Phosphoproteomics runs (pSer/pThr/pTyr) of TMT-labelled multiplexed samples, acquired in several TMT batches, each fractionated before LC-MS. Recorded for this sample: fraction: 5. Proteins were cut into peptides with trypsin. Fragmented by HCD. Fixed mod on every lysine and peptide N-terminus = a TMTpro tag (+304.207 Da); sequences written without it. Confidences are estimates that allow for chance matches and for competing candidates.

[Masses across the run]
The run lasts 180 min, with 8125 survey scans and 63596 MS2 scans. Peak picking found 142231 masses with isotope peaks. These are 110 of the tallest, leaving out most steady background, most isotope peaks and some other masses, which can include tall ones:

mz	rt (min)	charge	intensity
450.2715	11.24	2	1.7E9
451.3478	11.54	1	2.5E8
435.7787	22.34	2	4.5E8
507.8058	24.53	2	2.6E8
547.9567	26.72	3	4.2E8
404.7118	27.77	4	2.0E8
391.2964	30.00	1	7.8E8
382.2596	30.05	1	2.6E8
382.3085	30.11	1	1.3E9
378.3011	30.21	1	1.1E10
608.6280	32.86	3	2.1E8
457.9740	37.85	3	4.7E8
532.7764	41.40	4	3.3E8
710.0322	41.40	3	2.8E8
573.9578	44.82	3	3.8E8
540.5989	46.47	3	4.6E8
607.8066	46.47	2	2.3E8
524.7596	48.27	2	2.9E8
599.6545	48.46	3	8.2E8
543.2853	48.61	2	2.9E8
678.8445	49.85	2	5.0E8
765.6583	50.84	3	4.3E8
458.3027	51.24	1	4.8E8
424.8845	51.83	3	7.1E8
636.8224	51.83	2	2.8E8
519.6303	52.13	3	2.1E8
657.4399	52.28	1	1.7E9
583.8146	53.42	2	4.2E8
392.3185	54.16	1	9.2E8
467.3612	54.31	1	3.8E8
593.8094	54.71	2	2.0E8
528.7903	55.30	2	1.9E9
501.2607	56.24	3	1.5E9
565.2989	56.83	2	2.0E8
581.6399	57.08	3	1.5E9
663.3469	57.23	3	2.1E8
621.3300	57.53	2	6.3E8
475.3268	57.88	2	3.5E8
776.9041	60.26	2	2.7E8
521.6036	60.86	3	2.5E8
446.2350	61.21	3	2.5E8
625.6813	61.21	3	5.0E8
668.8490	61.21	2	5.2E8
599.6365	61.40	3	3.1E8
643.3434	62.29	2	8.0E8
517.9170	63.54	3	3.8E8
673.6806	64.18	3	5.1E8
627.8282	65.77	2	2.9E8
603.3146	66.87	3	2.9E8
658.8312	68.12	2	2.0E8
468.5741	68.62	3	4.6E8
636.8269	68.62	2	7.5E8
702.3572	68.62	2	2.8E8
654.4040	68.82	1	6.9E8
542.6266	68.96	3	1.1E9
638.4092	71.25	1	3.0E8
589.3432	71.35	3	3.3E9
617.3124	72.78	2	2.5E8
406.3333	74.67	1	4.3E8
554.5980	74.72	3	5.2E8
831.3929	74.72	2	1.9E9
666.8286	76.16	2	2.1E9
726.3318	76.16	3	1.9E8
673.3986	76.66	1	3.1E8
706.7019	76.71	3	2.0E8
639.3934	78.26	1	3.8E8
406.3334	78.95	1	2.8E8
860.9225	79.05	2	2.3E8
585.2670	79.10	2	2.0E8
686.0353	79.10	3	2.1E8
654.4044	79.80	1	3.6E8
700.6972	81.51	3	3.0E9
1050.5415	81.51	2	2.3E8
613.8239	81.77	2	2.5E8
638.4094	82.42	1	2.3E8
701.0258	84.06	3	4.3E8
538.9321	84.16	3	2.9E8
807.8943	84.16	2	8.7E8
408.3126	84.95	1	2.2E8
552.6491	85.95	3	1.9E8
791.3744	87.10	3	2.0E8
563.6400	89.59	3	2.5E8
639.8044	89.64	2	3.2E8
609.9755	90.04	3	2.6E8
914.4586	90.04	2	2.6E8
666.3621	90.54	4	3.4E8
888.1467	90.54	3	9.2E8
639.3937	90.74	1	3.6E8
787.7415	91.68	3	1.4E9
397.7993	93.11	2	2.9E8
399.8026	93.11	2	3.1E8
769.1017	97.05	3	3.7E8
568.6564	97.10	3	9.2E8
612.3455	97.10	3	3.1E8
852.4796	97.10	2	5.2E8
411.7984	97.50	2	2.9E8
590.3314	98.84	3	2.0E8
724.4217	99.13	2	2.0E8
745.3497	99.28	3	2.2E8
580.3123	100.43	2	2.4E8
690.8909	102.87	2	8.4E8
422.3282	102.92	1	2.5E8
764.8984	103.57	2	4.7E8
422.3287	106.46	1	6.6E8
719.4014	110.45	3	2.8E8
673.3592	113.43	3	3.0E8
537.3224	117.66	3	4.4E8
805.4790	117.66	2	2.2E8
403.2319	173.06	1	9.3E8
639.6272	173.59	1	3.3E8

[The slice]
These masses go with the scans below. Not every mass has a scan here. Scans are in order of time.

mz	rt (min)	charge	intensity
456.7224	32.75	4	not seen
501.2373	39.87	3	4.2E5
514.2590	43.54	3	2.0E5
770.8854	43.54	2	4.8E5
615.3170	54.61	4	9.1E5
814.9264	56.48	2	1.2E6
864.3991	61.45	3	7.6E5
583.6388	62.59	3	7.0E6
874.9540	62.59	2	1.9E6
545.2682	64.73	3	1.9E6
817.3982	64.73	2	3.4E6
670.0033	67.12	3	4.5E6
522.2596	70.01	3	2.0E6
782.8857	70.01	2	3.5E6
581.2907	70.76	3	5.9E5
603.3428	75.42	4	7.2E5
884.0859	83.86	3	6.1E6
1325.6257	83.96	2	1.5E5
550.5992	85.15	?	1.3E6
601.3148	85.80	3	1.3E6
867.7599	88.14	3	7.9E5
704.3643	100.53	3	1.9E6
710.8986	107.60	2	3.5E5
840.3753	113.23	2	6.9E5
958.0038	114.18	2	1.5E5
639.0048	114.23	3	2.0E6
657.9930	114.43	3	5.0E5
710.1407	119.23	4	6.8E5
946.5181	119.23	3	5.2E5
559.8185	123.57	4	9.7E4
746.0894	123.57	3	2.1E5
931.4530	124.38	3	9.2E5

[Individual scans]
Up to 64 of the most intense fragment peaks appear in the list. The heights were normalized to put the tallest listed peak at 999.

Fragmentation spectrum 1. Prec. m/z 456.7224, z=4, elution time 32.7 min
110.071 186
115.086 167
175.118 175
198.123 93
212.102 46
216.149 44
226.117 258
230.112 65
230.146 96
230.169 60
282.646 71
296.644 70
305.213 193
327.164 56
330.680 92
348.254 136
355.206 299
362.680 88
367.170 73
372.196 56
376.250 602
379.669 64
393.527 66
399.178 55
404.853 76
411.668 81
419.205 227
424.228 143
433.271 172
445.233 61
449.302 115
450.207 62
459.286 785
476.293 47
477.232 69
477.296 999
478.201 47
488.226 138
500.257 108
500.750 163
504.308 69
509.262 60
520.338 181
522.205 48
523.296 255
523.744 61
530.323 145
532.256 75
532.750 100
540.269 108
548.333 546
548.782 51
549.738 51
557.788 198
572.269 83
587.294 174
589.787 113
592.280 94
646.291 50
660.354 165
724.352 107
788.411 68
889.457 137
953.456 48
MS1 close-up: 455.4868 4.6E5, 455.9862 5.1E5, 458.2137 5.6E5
ID: ATAPQTQHVS[Phospho]PM[Oxidation]R
Chance of being right: 99%
Identified fragments: y1 = 175.118, y3 = 419.205, y6++ = 411.668, b1 = 376.250, b2 = 477.296, b3 = 548.333, y3-CH4SO = 355.206, y4-H3PO4 = 488.226, y4-CH4SO = 522.205, y5-H3PO4 = 587.294, y6-H3PO4 = 724.352, y6-H3PO4++ = 362.680, y6-CH4SO++ = 379.669, y8-H3PO4 = 953.456, y8-H3PO4++ = 477.232, y10-H3PO4++ = 589.787, b2-H2O = 459.286, b3-H2O = 530.323, a1 = 348.254, a2 = 449.302, a3 = 520.338, internal-PQ-CO = 198.123, internal-QT-H2O = 212.102, internal-PQ = 226.117, internal-QT = 230.112, internal-PQT = 327.164, internal-TQH = 367.170, internal-PQTQH = 592.280, imm H = 110.071, tag ion = 305.213

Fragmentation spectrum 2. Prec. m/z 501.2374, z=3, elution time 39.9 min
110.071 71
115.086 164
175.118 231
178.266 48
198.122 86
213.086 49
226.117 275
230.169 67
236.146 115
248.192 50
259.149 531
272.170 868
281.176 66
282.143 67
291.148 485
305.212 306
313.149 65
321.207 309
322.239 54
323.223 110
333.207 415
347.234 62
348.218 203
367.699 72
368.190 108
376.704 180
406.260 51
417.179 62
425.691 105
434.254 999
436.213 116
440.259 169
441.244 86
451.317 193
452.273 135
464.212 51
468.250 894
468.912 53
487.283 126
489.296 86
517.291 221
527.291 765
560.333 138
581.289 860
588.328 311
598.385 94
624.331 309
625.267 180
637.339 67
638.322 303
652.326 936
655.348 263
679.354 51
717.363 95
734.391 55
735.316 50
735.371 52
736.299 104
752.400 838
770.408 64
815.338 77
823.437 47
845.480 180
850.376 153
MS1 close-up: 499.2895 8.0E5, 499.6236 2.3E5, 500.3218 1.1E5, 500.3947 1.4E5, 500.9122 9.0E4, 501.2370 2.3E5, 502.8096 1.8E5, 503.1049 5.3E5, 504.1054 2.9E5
ID: EM[Oxidation]APQSVS[Phospho]PR
Chance of being right: 98%
Identified fragments: y1 = 175.118, y2 = 272.170, y5 = 625.267, y7 = 850.376, y7++ = 425.691, b1 = 434.254, b2 = 581.289, b3 = 652.326, y4-H3PO4 = 440.259, y5-H3PO4 = 527.291, y6-H3PO4 = 655.348, y6-H2O = 735.316, y6-NH3 = 736.299, y7-H3PO4 = 752.400, y7-H3PO4++ = 376.704, y7-NH3++ = 417.179, y8-H3PO4 = 823.437, b2-CH4SO = 517.291, b3-CH4SO = 588.328, a1 = 406.260, a3 = 624.331, internal-PQ-CO = 198.122, internal-PQ = 226.117, internal-PQS = 313.149, tag ion = 305.212

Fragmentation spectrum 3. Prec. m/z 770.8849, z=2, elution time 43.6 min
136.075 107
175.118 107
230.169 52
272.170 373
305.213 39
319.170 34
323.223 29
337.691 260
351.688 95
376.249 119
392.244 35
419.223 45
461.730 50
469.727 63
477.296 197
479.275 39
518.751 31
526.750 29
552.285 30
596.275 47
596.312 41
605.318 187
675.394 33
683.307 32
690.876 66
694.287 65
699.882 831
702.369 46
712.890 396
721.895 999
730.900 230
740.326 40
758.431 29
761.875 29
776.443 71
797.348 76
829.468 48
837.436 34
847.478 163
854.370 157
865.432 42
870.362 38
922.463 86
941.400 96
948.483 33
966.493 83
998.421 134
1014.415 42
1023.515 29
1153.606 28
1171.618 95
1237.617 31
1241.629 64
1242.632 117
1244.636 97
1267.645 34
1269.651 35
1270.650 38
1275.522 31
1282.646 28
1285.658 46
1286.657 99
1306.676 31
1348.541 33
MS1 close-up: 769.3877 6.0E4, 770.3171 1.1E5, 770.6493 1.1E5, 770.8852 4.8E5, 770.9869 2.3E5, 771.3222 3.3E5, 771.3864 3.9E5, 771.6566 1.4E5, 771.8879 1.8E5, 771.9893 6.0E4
ID: ATPTTAPGTS[Phospho]PR
Chance of being right: 95%
Identified fragments: y1 = 175.118, y2 = 272.170, y6 = 694.287, b1 = 376.249, b2 = 477.296, b4 = 675.394, b5 = 776.443, b6 = 847.478, y6-H3PO4 = 596.312, y10-H3PO4 = 966.493, b5-H2O = 758.431, b6-H2O = 829.468, b10-H3PO4 = 1171.618, parent-H3PO4++ = 721.895, parent-H2O++ = 761.875, tag ion = 305.213

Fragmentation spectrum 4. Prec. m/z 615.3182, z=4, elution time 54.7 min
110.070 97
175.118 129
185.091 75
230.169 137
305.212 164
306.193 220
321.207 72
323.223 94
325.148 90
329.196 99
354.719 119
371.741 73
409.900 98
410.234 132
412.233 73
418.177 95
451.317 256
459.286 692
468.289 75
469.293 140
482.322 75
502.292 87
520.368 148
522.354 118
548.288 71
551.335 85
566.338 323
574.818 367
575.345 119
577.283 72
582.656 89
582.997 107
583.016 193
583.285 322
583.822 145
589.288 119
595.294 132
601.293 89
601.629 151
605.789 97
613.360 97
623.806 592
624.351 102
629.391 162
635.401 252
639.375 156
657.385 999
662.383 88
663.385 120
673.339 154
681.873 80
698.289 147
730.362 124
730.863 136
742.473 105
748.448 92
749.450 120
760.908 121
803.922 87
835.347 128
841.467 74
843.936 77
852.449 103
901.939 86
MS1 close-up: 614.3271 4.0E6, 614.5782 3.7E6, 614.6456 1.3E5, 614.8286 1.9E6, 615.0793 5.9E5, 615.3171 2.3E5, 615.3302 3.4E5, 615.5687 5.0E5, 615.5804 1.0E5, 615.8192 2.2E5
ID: PGPTPSGTNVGSSGRS[Phospho]PSK
Chance of being right: 50%
Close rivals: PGPTPSGTNVGS[Phospho]SGRSPSK (prob. 25%); PGPTPSGTNVGSS[Phospho]GRSPSK (prob. 20%)
These differ only in where the modification sits.
Identified fragments for the first candidate: y1 = 451.317, y3 = 635.401, y8++ = 595.294, y9++ = 623.806, y10++ = 673.339, y11++ = 730.362, y15+++ = 601.293, b2 = 459.286, b4 = 657.385, b6 = 841.467, y9-H3PO4++ = 574.818, y10-H3PO4++ = 624.351, y14-H3PO4++ = 803.922, y15-H3PO4++ = 852.449, b4-H2O = 639.375, a4 = 629.391, internal-PS = 185.091, tag ion = 305.212, y15+++ isotope = 601.629, y11++ isotope = 730.863

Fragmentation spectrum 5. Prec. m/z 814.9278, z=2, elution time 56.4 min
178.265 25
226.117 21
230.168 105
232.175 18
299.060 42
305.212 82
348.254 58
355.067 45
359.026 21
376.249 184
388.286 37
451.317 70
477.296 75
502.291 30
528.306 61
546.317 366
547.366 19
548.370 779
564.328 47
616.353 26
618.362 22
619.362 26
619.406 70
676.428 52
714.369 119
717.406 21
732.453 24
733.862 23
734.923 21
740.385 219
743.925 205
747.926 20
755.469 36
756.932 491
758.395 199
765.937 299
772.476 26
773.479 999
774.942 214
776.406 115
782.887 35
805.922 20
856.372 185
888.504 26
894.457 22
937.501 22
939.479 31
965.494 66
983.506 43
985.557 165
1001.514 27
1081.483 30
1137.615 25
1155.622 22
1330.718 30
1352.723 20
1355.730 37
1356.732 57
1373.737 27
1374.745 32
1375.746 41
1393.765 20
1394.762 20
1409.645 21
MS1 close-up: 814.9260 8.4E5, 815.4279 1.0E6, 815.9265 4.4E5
ID: ATS[Phospho]PDPGAPK
Chance of being right: 99%
Identified fragments: y1 = 451.317, y2 = 548.370, y3 = 619.406, y4 = 676.428, y5 = 773.479, y6 = 888.504, y7 = 985.557, b1 = 376.249, b2 = 477.296, b5 = 856.372, b8 = 1081.483, y9-H3PO4 = 1155.622, b3-H3PO4 = 546.317, b5-H3PO4 = 758.395, b8-H3PO4 = 983.506, a1 = 348.254, parent-H3PO4++ = 765.937, parent-H2O++ = 805.922, internal-PGA = 226.117, tag ion = 305.212

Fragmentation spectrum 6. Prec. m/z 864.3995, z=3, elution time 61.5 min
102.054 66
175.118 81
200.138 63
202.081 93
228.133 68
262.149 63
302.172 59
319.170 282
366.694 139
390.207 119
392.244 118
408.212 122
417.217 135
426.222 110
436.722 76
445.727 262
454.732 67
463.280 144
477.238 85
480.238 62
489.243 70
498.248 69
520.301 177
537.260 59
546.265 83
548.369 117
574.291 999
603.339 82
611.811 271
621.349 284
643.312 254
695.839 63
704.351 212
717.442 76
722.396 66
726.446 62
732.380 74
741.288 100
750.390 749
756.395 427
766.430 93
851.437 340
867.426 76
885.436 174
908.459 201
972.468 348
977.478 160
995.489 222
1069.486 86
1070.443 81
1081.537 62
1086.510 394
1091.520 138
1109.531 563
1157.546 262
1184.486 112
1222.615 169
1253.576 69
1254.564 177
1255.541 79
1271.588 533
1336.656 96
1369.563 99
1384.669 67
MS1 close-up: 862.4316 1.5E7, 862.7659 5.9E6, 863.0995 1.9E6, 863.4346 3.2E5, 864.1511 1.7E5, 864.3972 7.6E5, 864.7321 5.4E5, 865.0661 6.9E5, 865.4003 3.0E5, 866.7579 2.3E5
ID: SAGTETGSNINANSELS[Phospho]PSAGSR
Chance of being right: 99%
Identified fragments: y1 = 175.118, y2 = 262.149, y3 = 319.170, y4 = 390.207, y5 = 477.238, y6 = 574.291, y7 = 741.288, y10 = 1070.443, y11 = 1184.486, y13 = 1369.563, b1 = 392.244, b2 = 463.280, b3 = 520.301, b4 = 621.349, b5 = 750.390, b6 = 851.437, b7 = 908.459, b8 = 995.489, b9 = 1109.531, b10 = 1222.615, b11 = 1336.656, y7-H3PO4 = 643.312, y8-H3PO4 = 756.395, y9-H3PO4 = 885.436, y10-H3PO4 = 972.468, y11-H3PO4 = 1086.510, y12-H3PO4 = 1157.546, y13-H3PO4 = 1271.588, y14-H3PO4 = 1384.669, b4-H2O = 603.339, b5-H2O = 732.380, b8-H2O = 977.478, b9-H2O = 1091.520, a5 = 722.396, a9 = 1081.537, internal-NI-CO = 200.138, internal-SN = 202.081, internal-NI = 228.133, imm E = 102.054

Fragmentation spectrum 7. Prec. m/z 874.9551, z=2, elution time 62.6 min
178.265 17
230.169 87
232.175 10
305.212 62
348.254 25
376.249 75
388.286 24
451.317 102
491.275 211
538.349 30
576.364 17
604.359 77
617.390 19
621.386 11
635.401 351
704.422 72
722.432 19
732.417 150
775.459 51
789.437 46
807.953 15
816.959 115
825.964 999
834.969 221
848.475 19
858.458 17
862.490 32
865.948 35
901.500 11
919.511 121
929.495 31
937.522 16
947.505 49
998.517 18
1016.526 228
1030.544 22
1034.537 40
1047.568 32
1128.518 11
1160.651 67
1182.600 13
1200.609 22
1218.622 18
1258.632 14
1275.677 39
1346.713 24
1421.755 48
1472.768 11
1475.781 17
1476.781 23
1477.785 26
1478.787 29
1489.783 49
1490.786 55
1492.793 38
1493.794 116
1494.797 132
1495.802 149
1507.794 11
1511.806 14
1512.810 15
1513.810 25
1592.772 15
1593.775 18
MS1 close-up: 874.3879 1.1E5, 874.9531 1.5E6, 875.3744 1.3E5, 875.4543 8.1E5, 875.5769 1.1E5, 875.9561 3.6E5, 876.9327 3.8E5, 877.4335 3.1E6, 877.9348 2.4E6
ID: ADLQGSAS[Phospho]PSK
Chance of being right: 98%
Identified fragments: y1 = 451.317, y2 = 538.349, y3 = 635.401, y9 = 1258.632, b1 = 376.249, b2 = 491.275, b3 = 604.359, b4 = 732.417, b5 = 789.437, b7 = 947.505, y3-H2O = 617.390, y4-H3PO4 = 704.422, y5-H3PO4 = 775.459, y6-H3PO4 = 862.490, y7-H3PO4 = 919.511, y8-H3PO4 = 1047.568, y8-NH3 = 1128.518, y9-H3PO4 = 1160.651, y10-H3PO4 = 1275.677, b6-H2O = 858.458, b7-H2O = 929.495, b8-H3PO4 = 1016.526, b10-H3PO4 = 1200.609, a1 = 348.254, a3 = 576.364, parent-H3PO4++ = 825.964, parent-H2O++ = 865.948, tag ion = 305.212

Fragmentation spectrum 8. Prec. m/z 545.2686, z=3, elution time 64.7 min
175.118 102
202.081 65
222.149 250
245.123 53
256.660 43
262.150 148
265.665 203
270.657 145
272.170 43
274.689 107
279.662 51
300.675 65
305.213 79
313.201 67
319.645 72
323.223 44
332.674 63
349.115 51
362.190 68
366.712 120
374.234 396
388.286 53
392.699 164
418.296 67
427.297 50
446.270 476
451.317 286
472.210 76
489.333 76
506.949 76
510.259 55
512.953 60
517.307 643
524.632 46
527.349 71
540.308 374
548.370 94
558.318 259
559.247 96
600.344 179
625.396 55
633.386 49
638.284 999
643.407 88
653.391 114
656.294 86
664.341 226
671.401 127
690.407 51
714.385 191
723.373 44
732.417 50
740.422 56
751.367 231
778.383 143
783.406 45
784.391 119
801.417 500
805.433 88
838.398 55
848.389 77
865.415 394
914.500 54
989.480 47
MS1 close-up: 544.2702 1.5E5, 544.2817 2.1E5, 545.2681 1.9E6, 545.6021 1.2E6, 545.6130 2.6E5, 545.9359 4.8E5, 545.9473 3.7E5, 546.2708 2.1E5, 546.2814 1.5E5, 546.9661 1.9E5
ID: S[Phospho]PSISNM[Oxidation]AALSR
Chance of being right: 99%
Identified fragments: y1 = 175.118, y2 = 262.150, y4 = 446.270, y5 = 517.307, y6 = 664.341, y6++ = 332.674, y7 = 778.383, y8 = 865.415, b1 = 472.210, b3 = 656.294, y2-NH3 = 245.123, y6-CH4SO = 600.344, y6-CH4SO++ = 300.675, y7-CH4SO = 714.385, y8-CH4SO = 801.417, y8-NH3 = 848.389, y9-CH4SO = 914.500, b3-H3PO4 = 558.318, b3-H2O = 638.284, b4-H3PO4 = 671.401, b4-H2O = 751.367, b5-H2O = 838.398, internal-SN = 202.081, internal-SNM[Oxidation] = 349.115, tag ion = 305.213

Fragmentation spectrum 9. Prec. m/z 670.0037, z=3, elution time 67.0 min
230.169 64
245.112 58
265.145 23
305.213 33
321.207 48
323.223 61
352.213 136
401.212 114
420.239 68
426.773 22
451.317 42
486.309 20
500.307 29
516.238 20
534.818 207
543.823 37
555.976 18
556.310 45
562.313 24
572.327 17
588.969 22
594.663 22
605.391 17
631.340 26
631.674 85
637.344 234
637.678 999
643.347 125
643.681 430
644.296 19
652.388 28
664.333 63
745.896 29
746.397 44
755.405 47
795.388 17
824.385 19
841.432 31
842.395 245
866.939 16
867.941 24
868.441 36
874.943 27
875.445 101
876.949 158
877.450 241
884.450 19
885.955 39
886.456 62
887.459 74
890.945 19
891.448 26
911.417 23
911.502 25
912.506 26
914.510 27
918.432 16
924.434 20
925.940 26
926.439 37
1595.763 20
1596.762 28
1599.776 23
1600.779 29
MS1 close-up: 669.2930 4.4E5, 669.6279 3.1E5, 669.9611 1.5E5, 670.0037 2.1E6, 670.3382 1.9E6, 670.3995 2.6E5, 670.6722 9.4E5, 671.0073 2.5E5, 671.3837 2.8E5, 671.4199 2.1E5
ID: DKFS[Phospho]PTQDRPE
Chance of being right: 99%
Identified fragments: y2 = 245.112, y3 = 401.212, y4 = 516.238, y5 = 644.296, y7 = 842.395, b1 = 420.239, b2++ = 426.773, b3++ = 500.307, y7-H2O = 824.385, y8-H3PO4 = 911.417, y10-H3PO4++ = 745.896, b4-H3PO4++ = 534.818, b8-H3PO4++ = 755.405, b8-H2O++ = 795.388, parent-H3PO4+++ = 637.344, parent-NH3+++ = 664.333, tag ion = 305.213, y10-H3PO4++ isotope = 746.397

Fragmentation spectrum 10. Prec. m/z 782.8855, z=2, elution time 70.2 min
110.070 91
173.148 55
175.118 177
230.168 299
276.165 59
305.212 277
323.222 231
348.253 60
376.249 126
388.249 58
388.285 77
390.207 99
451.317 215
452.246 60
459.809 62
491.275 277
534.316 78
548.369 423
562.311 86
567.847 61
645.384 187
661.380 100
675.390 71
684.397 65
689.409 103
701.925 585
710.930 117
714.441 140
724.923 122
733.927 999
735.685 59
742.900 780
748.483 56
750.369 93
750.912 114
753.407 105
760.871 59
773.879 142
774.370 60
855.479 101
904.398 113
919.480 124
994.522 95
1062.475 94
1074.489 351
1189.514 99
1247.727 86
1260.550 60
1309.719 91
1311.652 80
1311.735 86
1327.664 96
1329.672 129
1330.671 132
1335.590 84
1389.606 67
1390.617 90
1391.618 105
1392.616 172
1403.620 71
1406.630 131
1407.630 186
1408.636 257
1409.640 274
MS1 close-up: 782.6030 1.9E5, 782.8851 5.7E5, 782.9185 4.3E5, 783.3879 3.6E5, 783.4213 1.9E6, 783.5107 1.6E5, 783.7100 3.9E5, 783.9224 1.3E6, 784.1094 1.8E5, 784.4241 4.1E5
ID: ADAVY[Phospho]TGLNTR
Chance of being right: 99%
Identified fragments: y1 = 175.118, y2 = 276.165, y3 = 390.207, y9 = 1074.489, y10 = 1189.514, b1 = 376.249, b2 = 491.275, b3 = 562.311, b4 = 661.380, b7 = 1062.475, a1 = 348.253, a3 = 534.316, parent-H2O++ = 773.879, parent-NH3++ = 774.370, tag ion = 305.212

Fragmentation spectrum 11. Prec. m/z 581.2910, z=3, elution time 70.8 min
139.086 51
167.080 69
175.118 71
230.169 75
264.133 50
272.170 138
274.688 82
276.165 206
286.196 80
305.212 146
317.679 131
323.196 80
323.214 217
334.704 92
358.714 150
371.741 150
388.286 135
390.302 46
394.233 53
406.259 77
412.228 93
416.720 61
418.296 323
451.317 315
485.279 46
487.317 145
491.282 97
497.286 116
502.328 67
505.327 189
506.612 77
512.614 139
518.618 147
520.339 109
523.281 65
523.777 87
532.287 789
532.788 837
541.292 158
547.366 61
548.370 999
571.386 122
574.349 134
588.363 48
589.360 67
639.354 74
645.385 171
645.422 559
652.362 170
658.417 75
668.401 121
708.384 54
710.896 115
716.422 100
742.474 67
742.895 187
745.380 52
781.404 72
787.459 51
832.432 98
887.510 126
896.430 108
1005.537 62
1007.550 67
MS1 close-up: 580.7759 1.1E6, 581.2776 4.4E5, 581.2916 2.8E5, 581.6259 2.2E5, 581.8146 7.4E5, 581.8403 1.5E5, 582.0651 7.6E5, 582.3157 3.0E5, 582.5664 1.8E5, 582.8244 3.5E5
ID: TPAAAAAM[Oxidation]NLAS[Phospho]PR
Chance of being right: 85%
Close rivals: anything else (prob. 15%)
Identified fragments: y1 = 175.118, y2 = 272.170, b1 = 406.259, b3 = 574.349, b4 = 645.385, b5 = 716.422, b6 = 787.459, b8 = 1005.537, y4-H3PO4 = 412.228, y6-H3PO4 = 639.354, tag ion = 305.212

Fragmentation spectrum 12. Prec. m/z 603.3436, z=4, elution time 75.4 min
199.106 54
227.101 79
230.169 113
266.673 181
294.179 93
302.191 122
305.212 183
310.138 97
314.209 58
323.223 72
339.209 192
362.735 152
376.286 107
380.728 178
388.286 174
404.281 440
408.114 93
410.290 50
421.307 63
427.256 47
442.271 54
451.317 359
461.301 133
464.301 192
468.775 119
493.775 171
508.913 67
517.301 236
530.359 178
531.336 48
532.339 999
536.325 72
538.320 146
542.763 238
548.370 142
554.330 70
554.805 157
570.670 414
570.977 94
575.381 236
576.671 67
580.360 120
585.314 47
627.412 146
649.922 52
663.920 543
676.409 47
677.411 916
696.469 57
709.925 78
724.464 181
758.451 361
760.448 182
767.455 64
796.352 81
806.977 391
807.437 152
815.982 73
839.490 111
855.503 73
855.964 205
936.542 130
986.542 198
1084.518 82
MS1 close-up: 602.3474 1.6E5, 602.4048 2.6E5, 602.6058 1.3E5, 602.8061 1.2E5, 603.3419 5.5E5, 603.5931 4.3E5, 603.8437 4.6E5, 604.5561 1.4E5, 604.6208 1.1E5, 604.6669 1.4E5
ID: VQAPPPKPET[Phospho]PEK
Chance of being right: 99%
Identified fragments: y1 = 451.317, y2 = 580.360, y3 = 677.411, y3++ = 339.209, y6 = 1084.518, y6++ = 542.763, y8++ = 807.437, y9++ = 855.964, y9+++ = 570.977, b1 = 404.281, b2 = 532.339, b7++ = 663.920, y4-H3PO4 = 760.448, y4-H3PO4++ = 380.728, y6-H3PO4 = 986.542, y6-H3PO4++ = 493.775, y7-H3PO4++ = 709.925, y8-H3PO4++ = 758.451, y9-H3PO4++ = 806.977, y10-H3PO4++ = 855.503, a1 = 376.286, a3 = 575.381, internal-PE-CO = 199.106, internal-PE = 227.101, internal-PET[Phospho] = 408.114, internal-PK = 530.359, internal-PPK = 627.412, internal-PPPK = 724.464, tag ion = 305.212

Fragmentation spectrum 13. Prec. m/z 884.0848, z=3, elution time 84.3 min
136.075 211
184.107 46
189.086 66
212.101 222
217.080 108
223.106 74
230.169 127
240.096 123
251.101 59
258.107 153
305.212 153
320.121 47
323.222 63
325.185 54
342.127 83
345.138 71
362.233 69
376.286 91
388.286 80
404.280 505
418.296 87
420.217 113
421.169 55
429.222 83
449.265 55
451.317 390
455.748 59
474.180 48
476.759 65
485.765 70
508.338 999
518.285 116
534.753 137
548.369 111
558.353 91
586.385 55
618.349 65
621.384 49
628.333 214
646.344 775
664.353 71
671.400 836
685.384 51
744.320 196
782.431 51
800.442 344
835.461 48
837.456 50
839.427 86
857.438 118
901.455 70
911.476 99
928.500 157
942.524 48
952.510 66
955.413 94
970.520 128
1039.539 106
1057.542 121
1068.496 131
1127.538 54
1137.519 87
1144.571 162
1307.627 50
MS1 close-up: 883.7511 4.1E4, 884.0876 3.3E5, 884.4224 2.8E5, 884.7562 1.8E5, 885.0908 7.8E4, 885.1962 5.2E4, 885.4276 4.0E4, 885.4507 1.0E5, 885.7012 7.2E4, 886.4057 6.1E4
ID: GSS[Phospho]QPNLSTSYSEQEYGK
Chance of being right: 95%
Identified fragments: y1 = 451.317, y2 = 508.338, y3 = 671.400, y4 = 800.442, y5 = 928.500, y6 = 1057.542, y7 = 1144.571, y8 = 1307.627, b1 = 362.233, b2 = 449.265, b4 = 744.320, b6 = 955.413, b7 = 1068.496, y4-H2O = 782.431, y5-NH3 = 911.476, y5-H2O++ = 455.748, y6-H2O = 1039.539, y7-NH3 = 1127.538, b3-H3PO4 = 518.285, b4-H3PO4 = 646.344, b6-H3PO4 = 857.438, b7-H3PO4 = 970.520, b8-H2O = 1137.519, internal-PN-CO = 184.107, internal-ST = 189.086, internal-PN = 212.101, internal-SE = 217.080, internal-SY-CO = 223.106, internal-EQ-H2O = 240.096, internal-SY = 251.101, internal-EQ = 258.107, internal-PNL = 325.185, internal-SEQ = 345.138, internal-QEY = 421.169, internal-SEQE = 474.180, imm Y = 136.075, tag ion = 305.212

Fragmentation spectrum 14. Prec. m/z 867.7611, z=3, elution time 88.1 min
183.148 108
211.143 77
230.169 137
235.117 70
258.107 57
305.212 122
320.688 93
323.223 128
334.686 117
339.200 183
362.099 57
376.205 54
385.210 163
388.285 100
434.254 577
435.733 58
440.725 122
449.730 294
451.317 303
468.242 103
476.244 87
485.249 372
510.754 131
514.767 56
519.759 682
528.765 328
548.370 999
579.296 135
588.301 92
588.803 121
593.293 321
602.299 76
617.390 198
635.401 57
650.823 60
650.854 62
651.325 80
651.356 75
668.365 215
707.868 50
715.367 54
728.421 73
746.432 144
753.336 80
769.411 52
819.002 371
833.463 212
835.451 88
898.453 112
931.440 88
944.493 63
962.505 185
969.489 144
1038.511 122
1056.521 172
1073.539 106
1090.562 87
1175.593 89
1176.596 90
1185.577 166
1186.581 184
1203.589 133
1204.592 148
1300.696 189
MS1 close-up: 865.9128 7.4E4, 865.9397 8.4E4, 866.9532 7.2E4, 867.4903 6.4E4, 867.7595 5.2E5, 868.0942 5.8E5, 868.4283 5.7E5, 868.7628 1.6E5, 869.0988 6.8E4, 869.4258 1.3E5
ID: EPHTEASFPLQESES[Phospho]PK
Chance of being right: 95%
Identified fragments: y1 = 451.317, y2 = 548.370, y3 = 715.367, y5 = 931.440, b1 = 434.254, b3 = 668.365, b3++ = 334.686, b4 = 769.411, b4++ = 385.210, b5 = 898.453, b5++ = 449.730, b6 = 969.489, b6++ = 485.249, b7 = 1056.521, b7++ = 528.765, b8 = 1203.589, b8++ = 602.299, b9++ = 650.823, y3-H3PO4 = 617.390, y4-H3PO4 = 746.432, y5-H3PO4 = 833.463, y6-H3PO4 = 962.505, y7-H3PO4 = 1090.562, y9-H3PO4 = 1300.696, y9-H3PO4++ = 650.854, b4-H2O++ = 376.205, b5-H2O++ = 440.725, b6-H2O++ = 476.244, b7-H2O = 1038.511, b7-H2O++ = 519.759, b8-H2O = 1185.577, b8-H2O++ = 593.293, a8 = 1175.593, internal-PL-CO = 183.148, internal-PL = 211.143, internal-PH = 235.117, internal-QE = 258.107, internal-PLQ = 339.200, internal-PLQE = 468.242, tag ion = 305.212, b9++ isotope = 651.325, y9-H3PO4++ isotope = 651.356, a8 isotope = 1176.596, b8-H2O isotope = 1186.581, b8 isotope = 1204.592

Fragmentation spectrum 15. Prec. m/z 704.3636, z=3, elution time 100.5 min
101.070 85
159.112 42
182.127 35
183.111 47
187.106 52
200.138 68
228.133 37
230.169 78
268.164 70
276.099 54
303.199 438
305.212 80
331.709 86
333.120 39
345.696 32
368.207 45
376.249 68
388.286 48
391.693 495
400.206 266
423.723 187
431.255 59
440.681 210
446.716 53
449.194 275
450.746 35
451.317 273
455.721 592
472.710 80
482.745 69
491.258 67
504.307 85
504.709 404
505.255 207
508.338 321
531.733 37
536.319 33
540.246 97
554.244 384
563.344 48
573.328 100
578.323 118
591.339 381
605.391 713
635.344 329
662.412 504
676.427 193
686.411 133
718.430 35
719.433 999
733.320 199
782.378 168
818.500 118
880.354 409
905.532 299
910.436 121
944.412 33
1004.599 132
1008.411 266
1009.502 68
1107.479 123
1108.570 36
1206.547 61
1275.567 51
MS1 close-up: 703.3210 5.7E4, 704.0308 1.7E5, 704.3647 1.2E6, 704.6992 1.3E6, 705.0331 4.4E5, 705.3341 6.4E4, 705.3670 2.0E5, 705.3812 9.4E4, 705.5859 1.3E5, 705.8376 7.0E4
ID: GS[Phospho]FGM[Oxidation]QVVSVGGPGK
Chance of being right: 95%
Identified fragments: y1 = 451.317, y2 = 508.338, y3 = 605.391, y3++ = 303.199, y4 = 662.412, y4++ = 331.709, y5 = 719.433, y6 = 818.500, y7 = 905.532, y8 = 1004.599, b4 = 733.320, b5 = 880.354, b6 = 1008.411, b7 = 1107.479, b8 = 1206.547, b2-H3PO4 = 431.255, b3-H3PO4 = 578.323, b4-H3PO4 = 635.344, b5-H3PO4 = 782.378, b6-H3PO4 = 910.436, b6-CH4SO = 944.412, b7-H3PO4 = 1009.502, b8-H3PO4 = 1108.570, b9-H2O = 1275.567, internal-VS-CO = 159.112, internal-VS = 187.106, internal-QV-CO = 200.138, internal-QV = 228.133, internal-M[Oxidation]Q = 276.099, internal-GM[Oxidation]Q = 333.120, imm Q = 101.070, tag ion = 305.212

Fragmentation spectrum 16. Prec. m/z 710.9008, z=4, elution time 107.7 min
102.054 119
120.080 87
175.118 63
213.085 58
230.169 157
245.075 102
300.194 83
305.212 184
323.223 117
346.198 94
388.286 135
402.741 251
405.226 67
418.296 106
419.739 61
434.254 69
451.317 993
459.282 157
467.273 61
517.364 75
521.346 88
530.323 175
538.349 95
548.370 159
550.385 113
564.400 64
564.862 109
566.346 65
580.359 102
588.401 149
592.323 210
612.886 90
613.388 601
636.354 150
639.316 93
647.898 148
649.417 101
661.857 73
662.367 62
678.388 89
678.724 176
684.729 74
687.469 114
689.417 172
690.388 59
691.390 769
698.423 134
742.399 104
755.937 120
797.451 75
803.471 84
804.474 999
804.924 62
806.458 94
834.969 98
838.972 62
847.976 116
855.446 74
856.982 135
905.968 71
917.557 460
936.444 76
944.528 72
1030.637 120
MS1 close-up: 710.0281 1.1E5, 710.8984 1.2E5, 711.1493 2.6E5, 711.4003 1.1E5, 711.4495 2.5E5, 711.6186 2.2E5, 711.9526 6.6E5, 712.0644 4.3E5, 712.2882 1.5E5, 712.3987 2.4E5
ID: GTEVIIITTDTS[Phospho]PSGTKK
Chance of being right: 98%
Identified fragments: y1 = 451.317, y4++ = 521.346, y5++ = 564.862, y6++ = 613.388, y9++ = 804.924, y10++ = 855.446, y11++ = 905.968, b3 = 592.323, b4 = 691.390, b5 = 804.474, b6 = 917.557, b7 = 1030.637, y7-H3PO4++ = 647.898, y8-H3PO4++ = 698.423, y9-H3PO4++ = 755.937, y10-H3PO4++ = 806.458, y11-H3PO4++ = 856.982, imm E = 102.054, tag ion = 305.212

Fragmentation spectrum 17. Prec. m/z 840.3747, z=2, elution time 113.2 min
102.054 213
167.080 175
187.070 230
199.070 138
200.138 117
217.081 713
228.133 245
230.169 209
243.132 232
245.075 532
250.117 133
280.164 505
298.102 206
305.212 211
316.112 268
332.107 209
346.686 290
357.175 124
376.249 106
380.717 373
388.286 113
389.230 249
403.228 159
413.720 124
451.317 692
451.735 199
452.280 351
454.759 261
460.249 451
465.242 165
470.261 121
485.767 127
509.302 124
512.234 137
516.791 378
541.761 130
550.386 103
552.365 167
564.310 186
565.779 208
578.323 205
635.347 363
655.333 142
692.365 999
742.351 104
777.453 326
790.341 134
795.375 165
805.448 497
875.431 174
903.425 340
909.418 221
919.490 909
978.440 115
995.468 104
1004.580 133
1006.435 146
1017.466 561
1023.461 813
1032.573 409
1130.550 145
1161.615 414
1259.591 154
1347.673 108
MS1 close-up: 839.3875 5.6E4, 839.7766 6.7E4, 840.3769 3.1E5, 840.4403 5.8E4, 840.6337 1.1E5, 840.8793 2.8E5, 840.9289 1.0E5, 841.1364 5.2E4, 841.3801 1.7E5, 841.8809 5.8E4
ID: FGS[Phospho]NINLEADES
Chance of being right: 99%
Identified fragments: b1 = 452.280, b2 = 509.302, b4 = 790.341, b5 = 903.425, b6 = 1017.466, b7 = 1130.550, b8 = 1259.591, y2-H2O = 217.081, y3-H2O = 332.107, b3-H3PO4 = 578.323, b4-H3PO4 = 692.365, b5-H3PO4 = 805.448, b6-H3PO4 = 919.490, b7-H3PO4 = 1032.573, b8-H3PO4 = 1161.615, b10-H3PO4 = 1347.673, a5 = 875.431, internal-EAD-H2O = 298.102, internal-EAD = 316.112, internal-NLE = 357.175, internal-INLE = 470.261, imm E = 102.054, tag ion = 305.212

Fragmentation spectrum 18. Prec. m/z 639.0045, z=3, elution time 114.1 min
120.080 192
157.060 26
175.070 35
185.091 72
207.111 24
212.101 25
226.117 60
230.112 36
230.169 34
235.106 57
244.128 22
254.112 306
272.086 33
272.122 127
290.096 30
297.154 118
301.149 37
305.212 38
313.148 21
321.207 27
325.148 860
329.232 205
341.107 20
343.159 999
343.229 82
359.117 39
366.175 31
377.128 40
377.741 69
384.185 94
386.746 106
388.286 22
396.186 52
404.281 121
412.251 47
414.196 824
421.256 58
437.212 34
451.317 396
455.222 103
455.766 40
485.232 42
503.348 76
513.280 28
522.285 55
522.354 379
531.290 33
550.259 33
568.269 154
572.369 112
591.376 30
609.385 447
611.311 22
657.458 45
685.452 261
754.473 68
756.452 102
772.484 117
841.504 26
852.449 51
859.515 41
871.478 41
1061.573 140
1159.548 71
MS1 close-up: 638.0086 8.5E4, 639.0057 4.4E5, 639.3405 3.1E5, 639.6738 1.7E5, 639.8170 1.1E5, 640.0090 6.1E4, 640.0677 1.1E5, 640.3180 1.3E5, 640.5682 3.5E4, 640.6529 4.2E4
ID: VVS[Phospho]ISSSDFSAK
Chance of being right: 99%
Identified fragments: y1 = 451.317, y2 = 522.354, y3 = 609.385, y4 = 756.452, y5 = 871.478, b1 = 404.281, b2 = 503.348, b8 = 1159.548, y3-H2O = 591.376, b3-H3PO4 = 572.369, b4-H3PO4 = 685.452, b5-H3PO4 = 772.484, b5-H2O = 852.449, b6-H3PO4 = 859.515, b8-H3PO4 = 1061.573, internal-SSD-H2O = 272.086, internal-SSD = 290.096, internal-SSSD = 377.128, imm F = 120.080, tag ion = 305.212

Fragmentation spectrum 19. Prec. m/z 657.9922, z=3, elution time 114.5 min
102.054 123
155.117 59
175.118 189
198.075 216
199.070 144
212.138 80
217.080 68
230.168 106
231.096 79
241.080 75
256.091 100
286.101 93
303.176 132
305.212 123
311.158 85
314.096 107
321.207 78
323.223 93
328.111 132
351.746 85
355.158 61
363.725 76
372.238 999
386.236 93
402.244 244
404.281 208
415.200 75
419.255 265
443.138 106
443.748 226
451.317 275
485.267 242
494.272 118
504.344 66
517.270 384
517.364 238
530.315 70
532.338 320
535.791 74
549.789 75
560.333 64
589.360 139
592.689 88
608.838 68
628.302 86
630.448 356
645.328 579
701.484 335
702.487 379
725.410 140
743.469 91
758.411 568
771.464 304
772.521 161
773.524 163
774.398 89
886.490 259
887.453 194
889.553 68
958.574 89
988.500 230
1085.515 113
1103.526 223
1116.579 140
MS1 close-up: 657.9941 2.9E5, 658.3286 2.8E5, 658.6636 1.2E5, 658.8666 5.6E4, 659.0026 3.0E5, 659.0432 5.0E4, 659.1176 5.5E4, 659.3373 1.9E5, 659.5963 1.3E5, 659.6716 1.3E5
ID: HQESTTDPGS[Phospho]PK
Chance of being right: 40%
Close rivals: anything else (prob. 60%)
Identified fragments: y1 = 451.317, y7 = 1085.515, b5 = 887.453, b6 = 988.500, b7 = 1103.526, y5-H3PO4 = 771.464, y5-H3PO4++ = 386.236, y6-H3PO4 = 886.490, y6-H3PO4++ = 443.748, y7-H3PO4++ = 494.272, y9-H2O++ = 628.302, imm E = 102.054, tag ion = 305.212

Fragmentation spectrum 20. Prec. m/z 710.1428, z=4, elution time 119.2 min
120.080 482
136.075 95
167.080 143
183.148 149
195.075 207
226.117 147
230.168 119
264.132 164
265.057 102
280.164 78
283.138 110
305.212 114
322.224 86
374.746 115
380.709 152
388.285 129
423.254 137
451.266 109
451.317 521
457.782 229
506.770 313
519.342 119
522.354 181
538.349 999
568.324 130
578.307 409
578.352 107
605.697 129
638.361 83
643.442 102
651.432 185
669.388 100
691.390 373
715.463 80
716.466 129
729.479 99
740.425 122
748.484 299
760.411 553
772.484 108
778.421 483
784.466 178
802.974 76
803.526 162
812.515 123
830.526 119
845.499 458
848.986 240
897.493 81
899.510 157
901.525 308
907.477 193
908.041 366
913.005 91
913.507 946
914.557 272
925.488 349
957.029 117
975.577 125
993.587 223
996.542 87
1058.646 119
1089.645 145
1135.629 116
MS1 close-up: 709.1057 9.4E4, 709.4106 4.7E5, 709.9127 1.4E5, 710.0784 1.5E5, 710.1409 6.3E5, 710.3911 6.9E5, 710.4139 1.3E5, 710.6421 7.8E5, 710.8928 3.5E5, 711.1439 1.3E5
ID: SGEISFPIKEEPS[Phospho]PISK
Chance of being right: 99%
Identified fragments: y1 = 451.317, y2 = 538.349, y3 = 651.432, y4 = 748.484, y4++ = 374.746, y6++ = 506.770, y11++ = 957.029, y11+++ = 638.361, b3 = 578.307, b4 = 691.390, b5 = 778.421, b6 = 925.488, b8 = 1135.629, b9++ = 784.466, b10++ = 848.986, b11++ = 913.507, y6-H3PO4 = 914.557, y6-H3PO4++ = 457.782, y9-H3PO4++ = 802.974, y11-H3PO4++ = 908.041, b5-H2O = 760.411, b6-H2O = 907.477, b13-H3PO4++ = 996.542, a6 = 897.493, internal-PS[Phospho] = 265.057, internal-PIK = 643.442, internal-PIKE = 772.484, internal-PIKEE = 901.525, imm F = 120.080, tag ion = 305.212

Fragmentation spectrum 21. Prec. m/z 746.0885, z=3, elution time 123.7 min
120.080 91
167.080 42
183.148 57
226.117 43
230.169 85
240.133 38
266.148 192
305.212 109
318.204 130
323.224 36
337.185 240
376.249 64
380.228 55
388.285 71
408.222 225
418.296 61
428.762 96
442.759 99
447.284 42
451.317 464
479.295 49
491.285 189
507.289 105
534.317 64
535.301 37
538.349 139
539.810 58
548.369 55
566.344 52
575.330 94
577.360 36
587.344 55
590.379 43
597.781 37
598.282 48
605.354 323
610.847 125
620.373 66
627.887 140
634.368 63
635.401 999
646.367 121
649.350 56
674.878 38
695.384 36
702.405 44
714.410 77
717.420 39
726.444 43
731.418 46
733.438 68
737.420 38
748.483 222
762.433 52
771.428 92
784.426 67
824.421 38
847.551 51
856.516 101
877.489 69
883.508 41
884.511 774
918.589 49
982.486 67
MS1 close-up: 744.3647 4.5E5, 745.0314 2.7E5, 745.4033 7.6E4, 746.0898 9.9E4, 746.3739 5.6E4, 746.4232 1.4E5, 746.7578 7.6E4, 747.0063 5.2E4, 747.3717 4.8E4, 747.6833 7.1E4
ID: AASAPS[Phospho]LPPAAAVLPSK
Chance of being right: 99%
Identified fragments: y1 = 451.317, y2 = 538.349, y3 = 635.401, y3++ = 318.204, y4 = 748.483, y5 = 847.551, y6 = 918.589, y10++ = 627.887, b1 = 376.249, b2 = 447.284, b3 = 534.317, b4 = 605.354, b5 = 702.405, b7 = 982.486, b4-H2O = 587.344, b6-H3PO4 = 771.428, b7-H3PO4 = 884.511, a4 = 577.360, internal-PAA = 240.133, internal-PPA = 266.148, internal-PPAA = 337.185, internal-PPAAA = 408.222, internal-PPAAAV = 507.289, tag ion = 305.212

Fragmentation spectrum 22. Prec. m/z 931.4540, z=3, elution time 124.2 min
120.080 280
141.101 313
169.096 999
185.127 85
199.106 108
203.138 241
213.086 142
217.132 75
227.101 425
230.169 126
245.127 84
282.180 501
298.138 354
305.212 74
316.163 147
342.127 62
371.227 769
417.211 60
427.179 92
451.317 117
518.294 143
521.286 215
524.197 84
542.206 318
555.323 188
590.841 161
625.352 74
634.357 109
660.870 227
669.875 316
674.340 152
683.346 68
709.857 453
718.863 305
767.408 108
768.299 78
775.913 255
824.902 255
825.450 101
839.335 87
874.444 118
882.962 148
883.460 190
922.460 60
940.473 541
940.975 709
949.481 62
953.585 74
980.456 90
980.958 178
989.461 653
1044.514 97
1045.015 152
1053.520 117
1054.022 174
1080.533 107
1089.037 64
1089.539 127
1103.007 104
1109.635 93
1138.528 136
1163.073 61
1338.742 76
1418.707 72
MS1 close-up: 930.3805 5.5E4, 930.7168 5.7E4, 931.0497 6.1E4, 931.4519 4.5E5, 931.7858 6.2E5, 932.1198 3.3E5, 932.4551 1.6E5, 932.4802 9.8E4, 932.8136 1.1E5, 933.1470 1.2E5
ID: TDKSS[Phospho]ASAPDVDDPEAFPALA
Chance of being right: 60%
Close rivals: TDKS[Phospho]SASAPDVDDPEAFPALA (prob. 40%)
These differ only in where the modification sits.
Identified fragments for the first candidate: y2 = 203.138, y4 = 371.227, y5 = 518.294, b2 = 521.286, b3 = 953.585, b7++ = 683.346, b8++ = 718.863, b10++ = 824.902, b11++ = 874.444, b13++ = 989.461, y2-H2O = 185.127, b5-H3PO4 = 1109.635, b5-H3PO4++ = 555.323, b6-H3PO4++ = 590.841, b7-H3PO4++ = 634.357, b7-H2O++ = 674.340, b8-H3PO4 = 1338.742, b8-H2O = 1418.707, b8-H3PO4++ = 669.875, b8-H2O++ = 709.857, b10-H3PO4++ = 775.913, b11-H3PO4++ = 825.450, b12-H3PO4++ = 882.962, b13-H3PO4++ = 940.473, b13-H2O++ = 980.456, b13-NH3++ = 980.958, b15-H3PO4++ = 1053.520, b16-H3PO4++ = 1089.037, internal-AP-CO = 141.101, internal-AP = 169.096, internal-PE-CO = 199.106, internal-PD = 213.086, internal-FP-CO = 217.132, internal-PE = 227.101, internal-FP = 245.127, internal-PAL = 282.180, internal-PEA = 298.138, internal-AFP = 316.163, internal-DPE = 342.127, internal-PDVD = 427.179, internal-PDVDD = 542.206, imm F = 120.080, tag ion = 305.212, b12-H3PO4++ isotope = 883.460, b13-H3PO4++ isotope = 940.975, b15-H3PO4++ isotope = 1054.022, b16-H3PO4++ isotope = 1089.539

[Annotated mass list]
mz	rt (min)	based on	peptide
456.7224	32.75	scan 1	ATAPQTQHVS[Phospho]PM[Oxidation]R
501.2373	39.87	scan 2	EM[Oxidation]APQSVS[Phospho]PR
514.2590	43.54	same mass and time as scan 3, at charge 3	ATPTTAPGTS[Phospho]PR
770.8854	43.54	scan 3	ATPTTAPGTS[Phospho]PR
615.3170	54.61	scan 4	PGPTPSGTNVGSSGRS[Phospho]PSK (site uncertain)
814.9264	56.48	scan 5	ATS[Phospho]PDPGAPK
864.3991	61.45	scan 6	SAGTETGSNINANSELS[Phospho]PSAGSR
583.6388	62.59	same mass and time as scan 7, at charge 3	ADLQGSAS[Phospho]PSK
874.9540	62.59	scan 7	ADLQGSAS[Phospho]PSK
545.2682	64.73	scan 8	S[Phospho]PSISNM[Oxidation]AALSR
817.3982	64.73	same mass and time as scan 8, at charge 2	S[Phospho]PSISNM[Oxidation]AALSR
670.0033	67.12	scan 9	DKFS[Phospho]PTQDRPE
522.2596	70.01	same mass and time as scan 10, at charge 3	ADAVY[Phospho]TGLNTR
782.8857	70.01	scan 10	ADAVY[Phospho]TGLNTR
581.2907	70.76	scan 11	TPAAAAAM[Oxidation]NLAS[Phospho]PR
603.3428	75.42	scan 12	VQAPPPKPET[Phospho]PEK
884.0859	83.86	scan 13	GSS[Phospho]QPNLSTSYSEQEYGK
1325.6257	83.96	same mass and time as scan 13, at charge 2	GSS[Phospho]QPNLSTSYSEQEYGK
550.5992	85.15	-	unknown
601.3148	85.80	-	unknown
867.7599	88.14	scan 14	EPHTEASFPLQESES[Phospho]PK
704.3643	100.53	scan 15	GS[Phospho]FGM[Oxidation]QVVSVGGPGK
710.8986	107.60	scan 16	GTEVIIITTDTS[Phospho]PSGTKK
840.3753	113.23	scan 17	FGS[Phospho]NINLEADES
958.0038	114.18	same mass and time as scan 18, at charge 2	VVS[Phospho]ISSSDFSAK
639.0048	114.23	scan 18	VVS[Phospho]ISSSDFSAK
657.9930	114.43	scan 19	HQESTTDPGS[Phospho]PK (only a guess)
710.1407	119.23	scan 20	SGEISFPIKEEPS[Phospho]PISK
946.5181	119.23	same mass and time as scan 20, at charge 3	SGEISFPIKEEPS[Phospho]PISK
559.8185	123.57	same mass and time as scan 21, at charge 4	AASAPS[Phospho]LPPAAAVLPSK
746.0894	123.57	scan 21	AASAPS[Phospho]LPPAAAVLPSK
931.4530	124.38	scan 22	TDKSS[Phospho]ASAPDVDDPEAFPALA (site uncertain)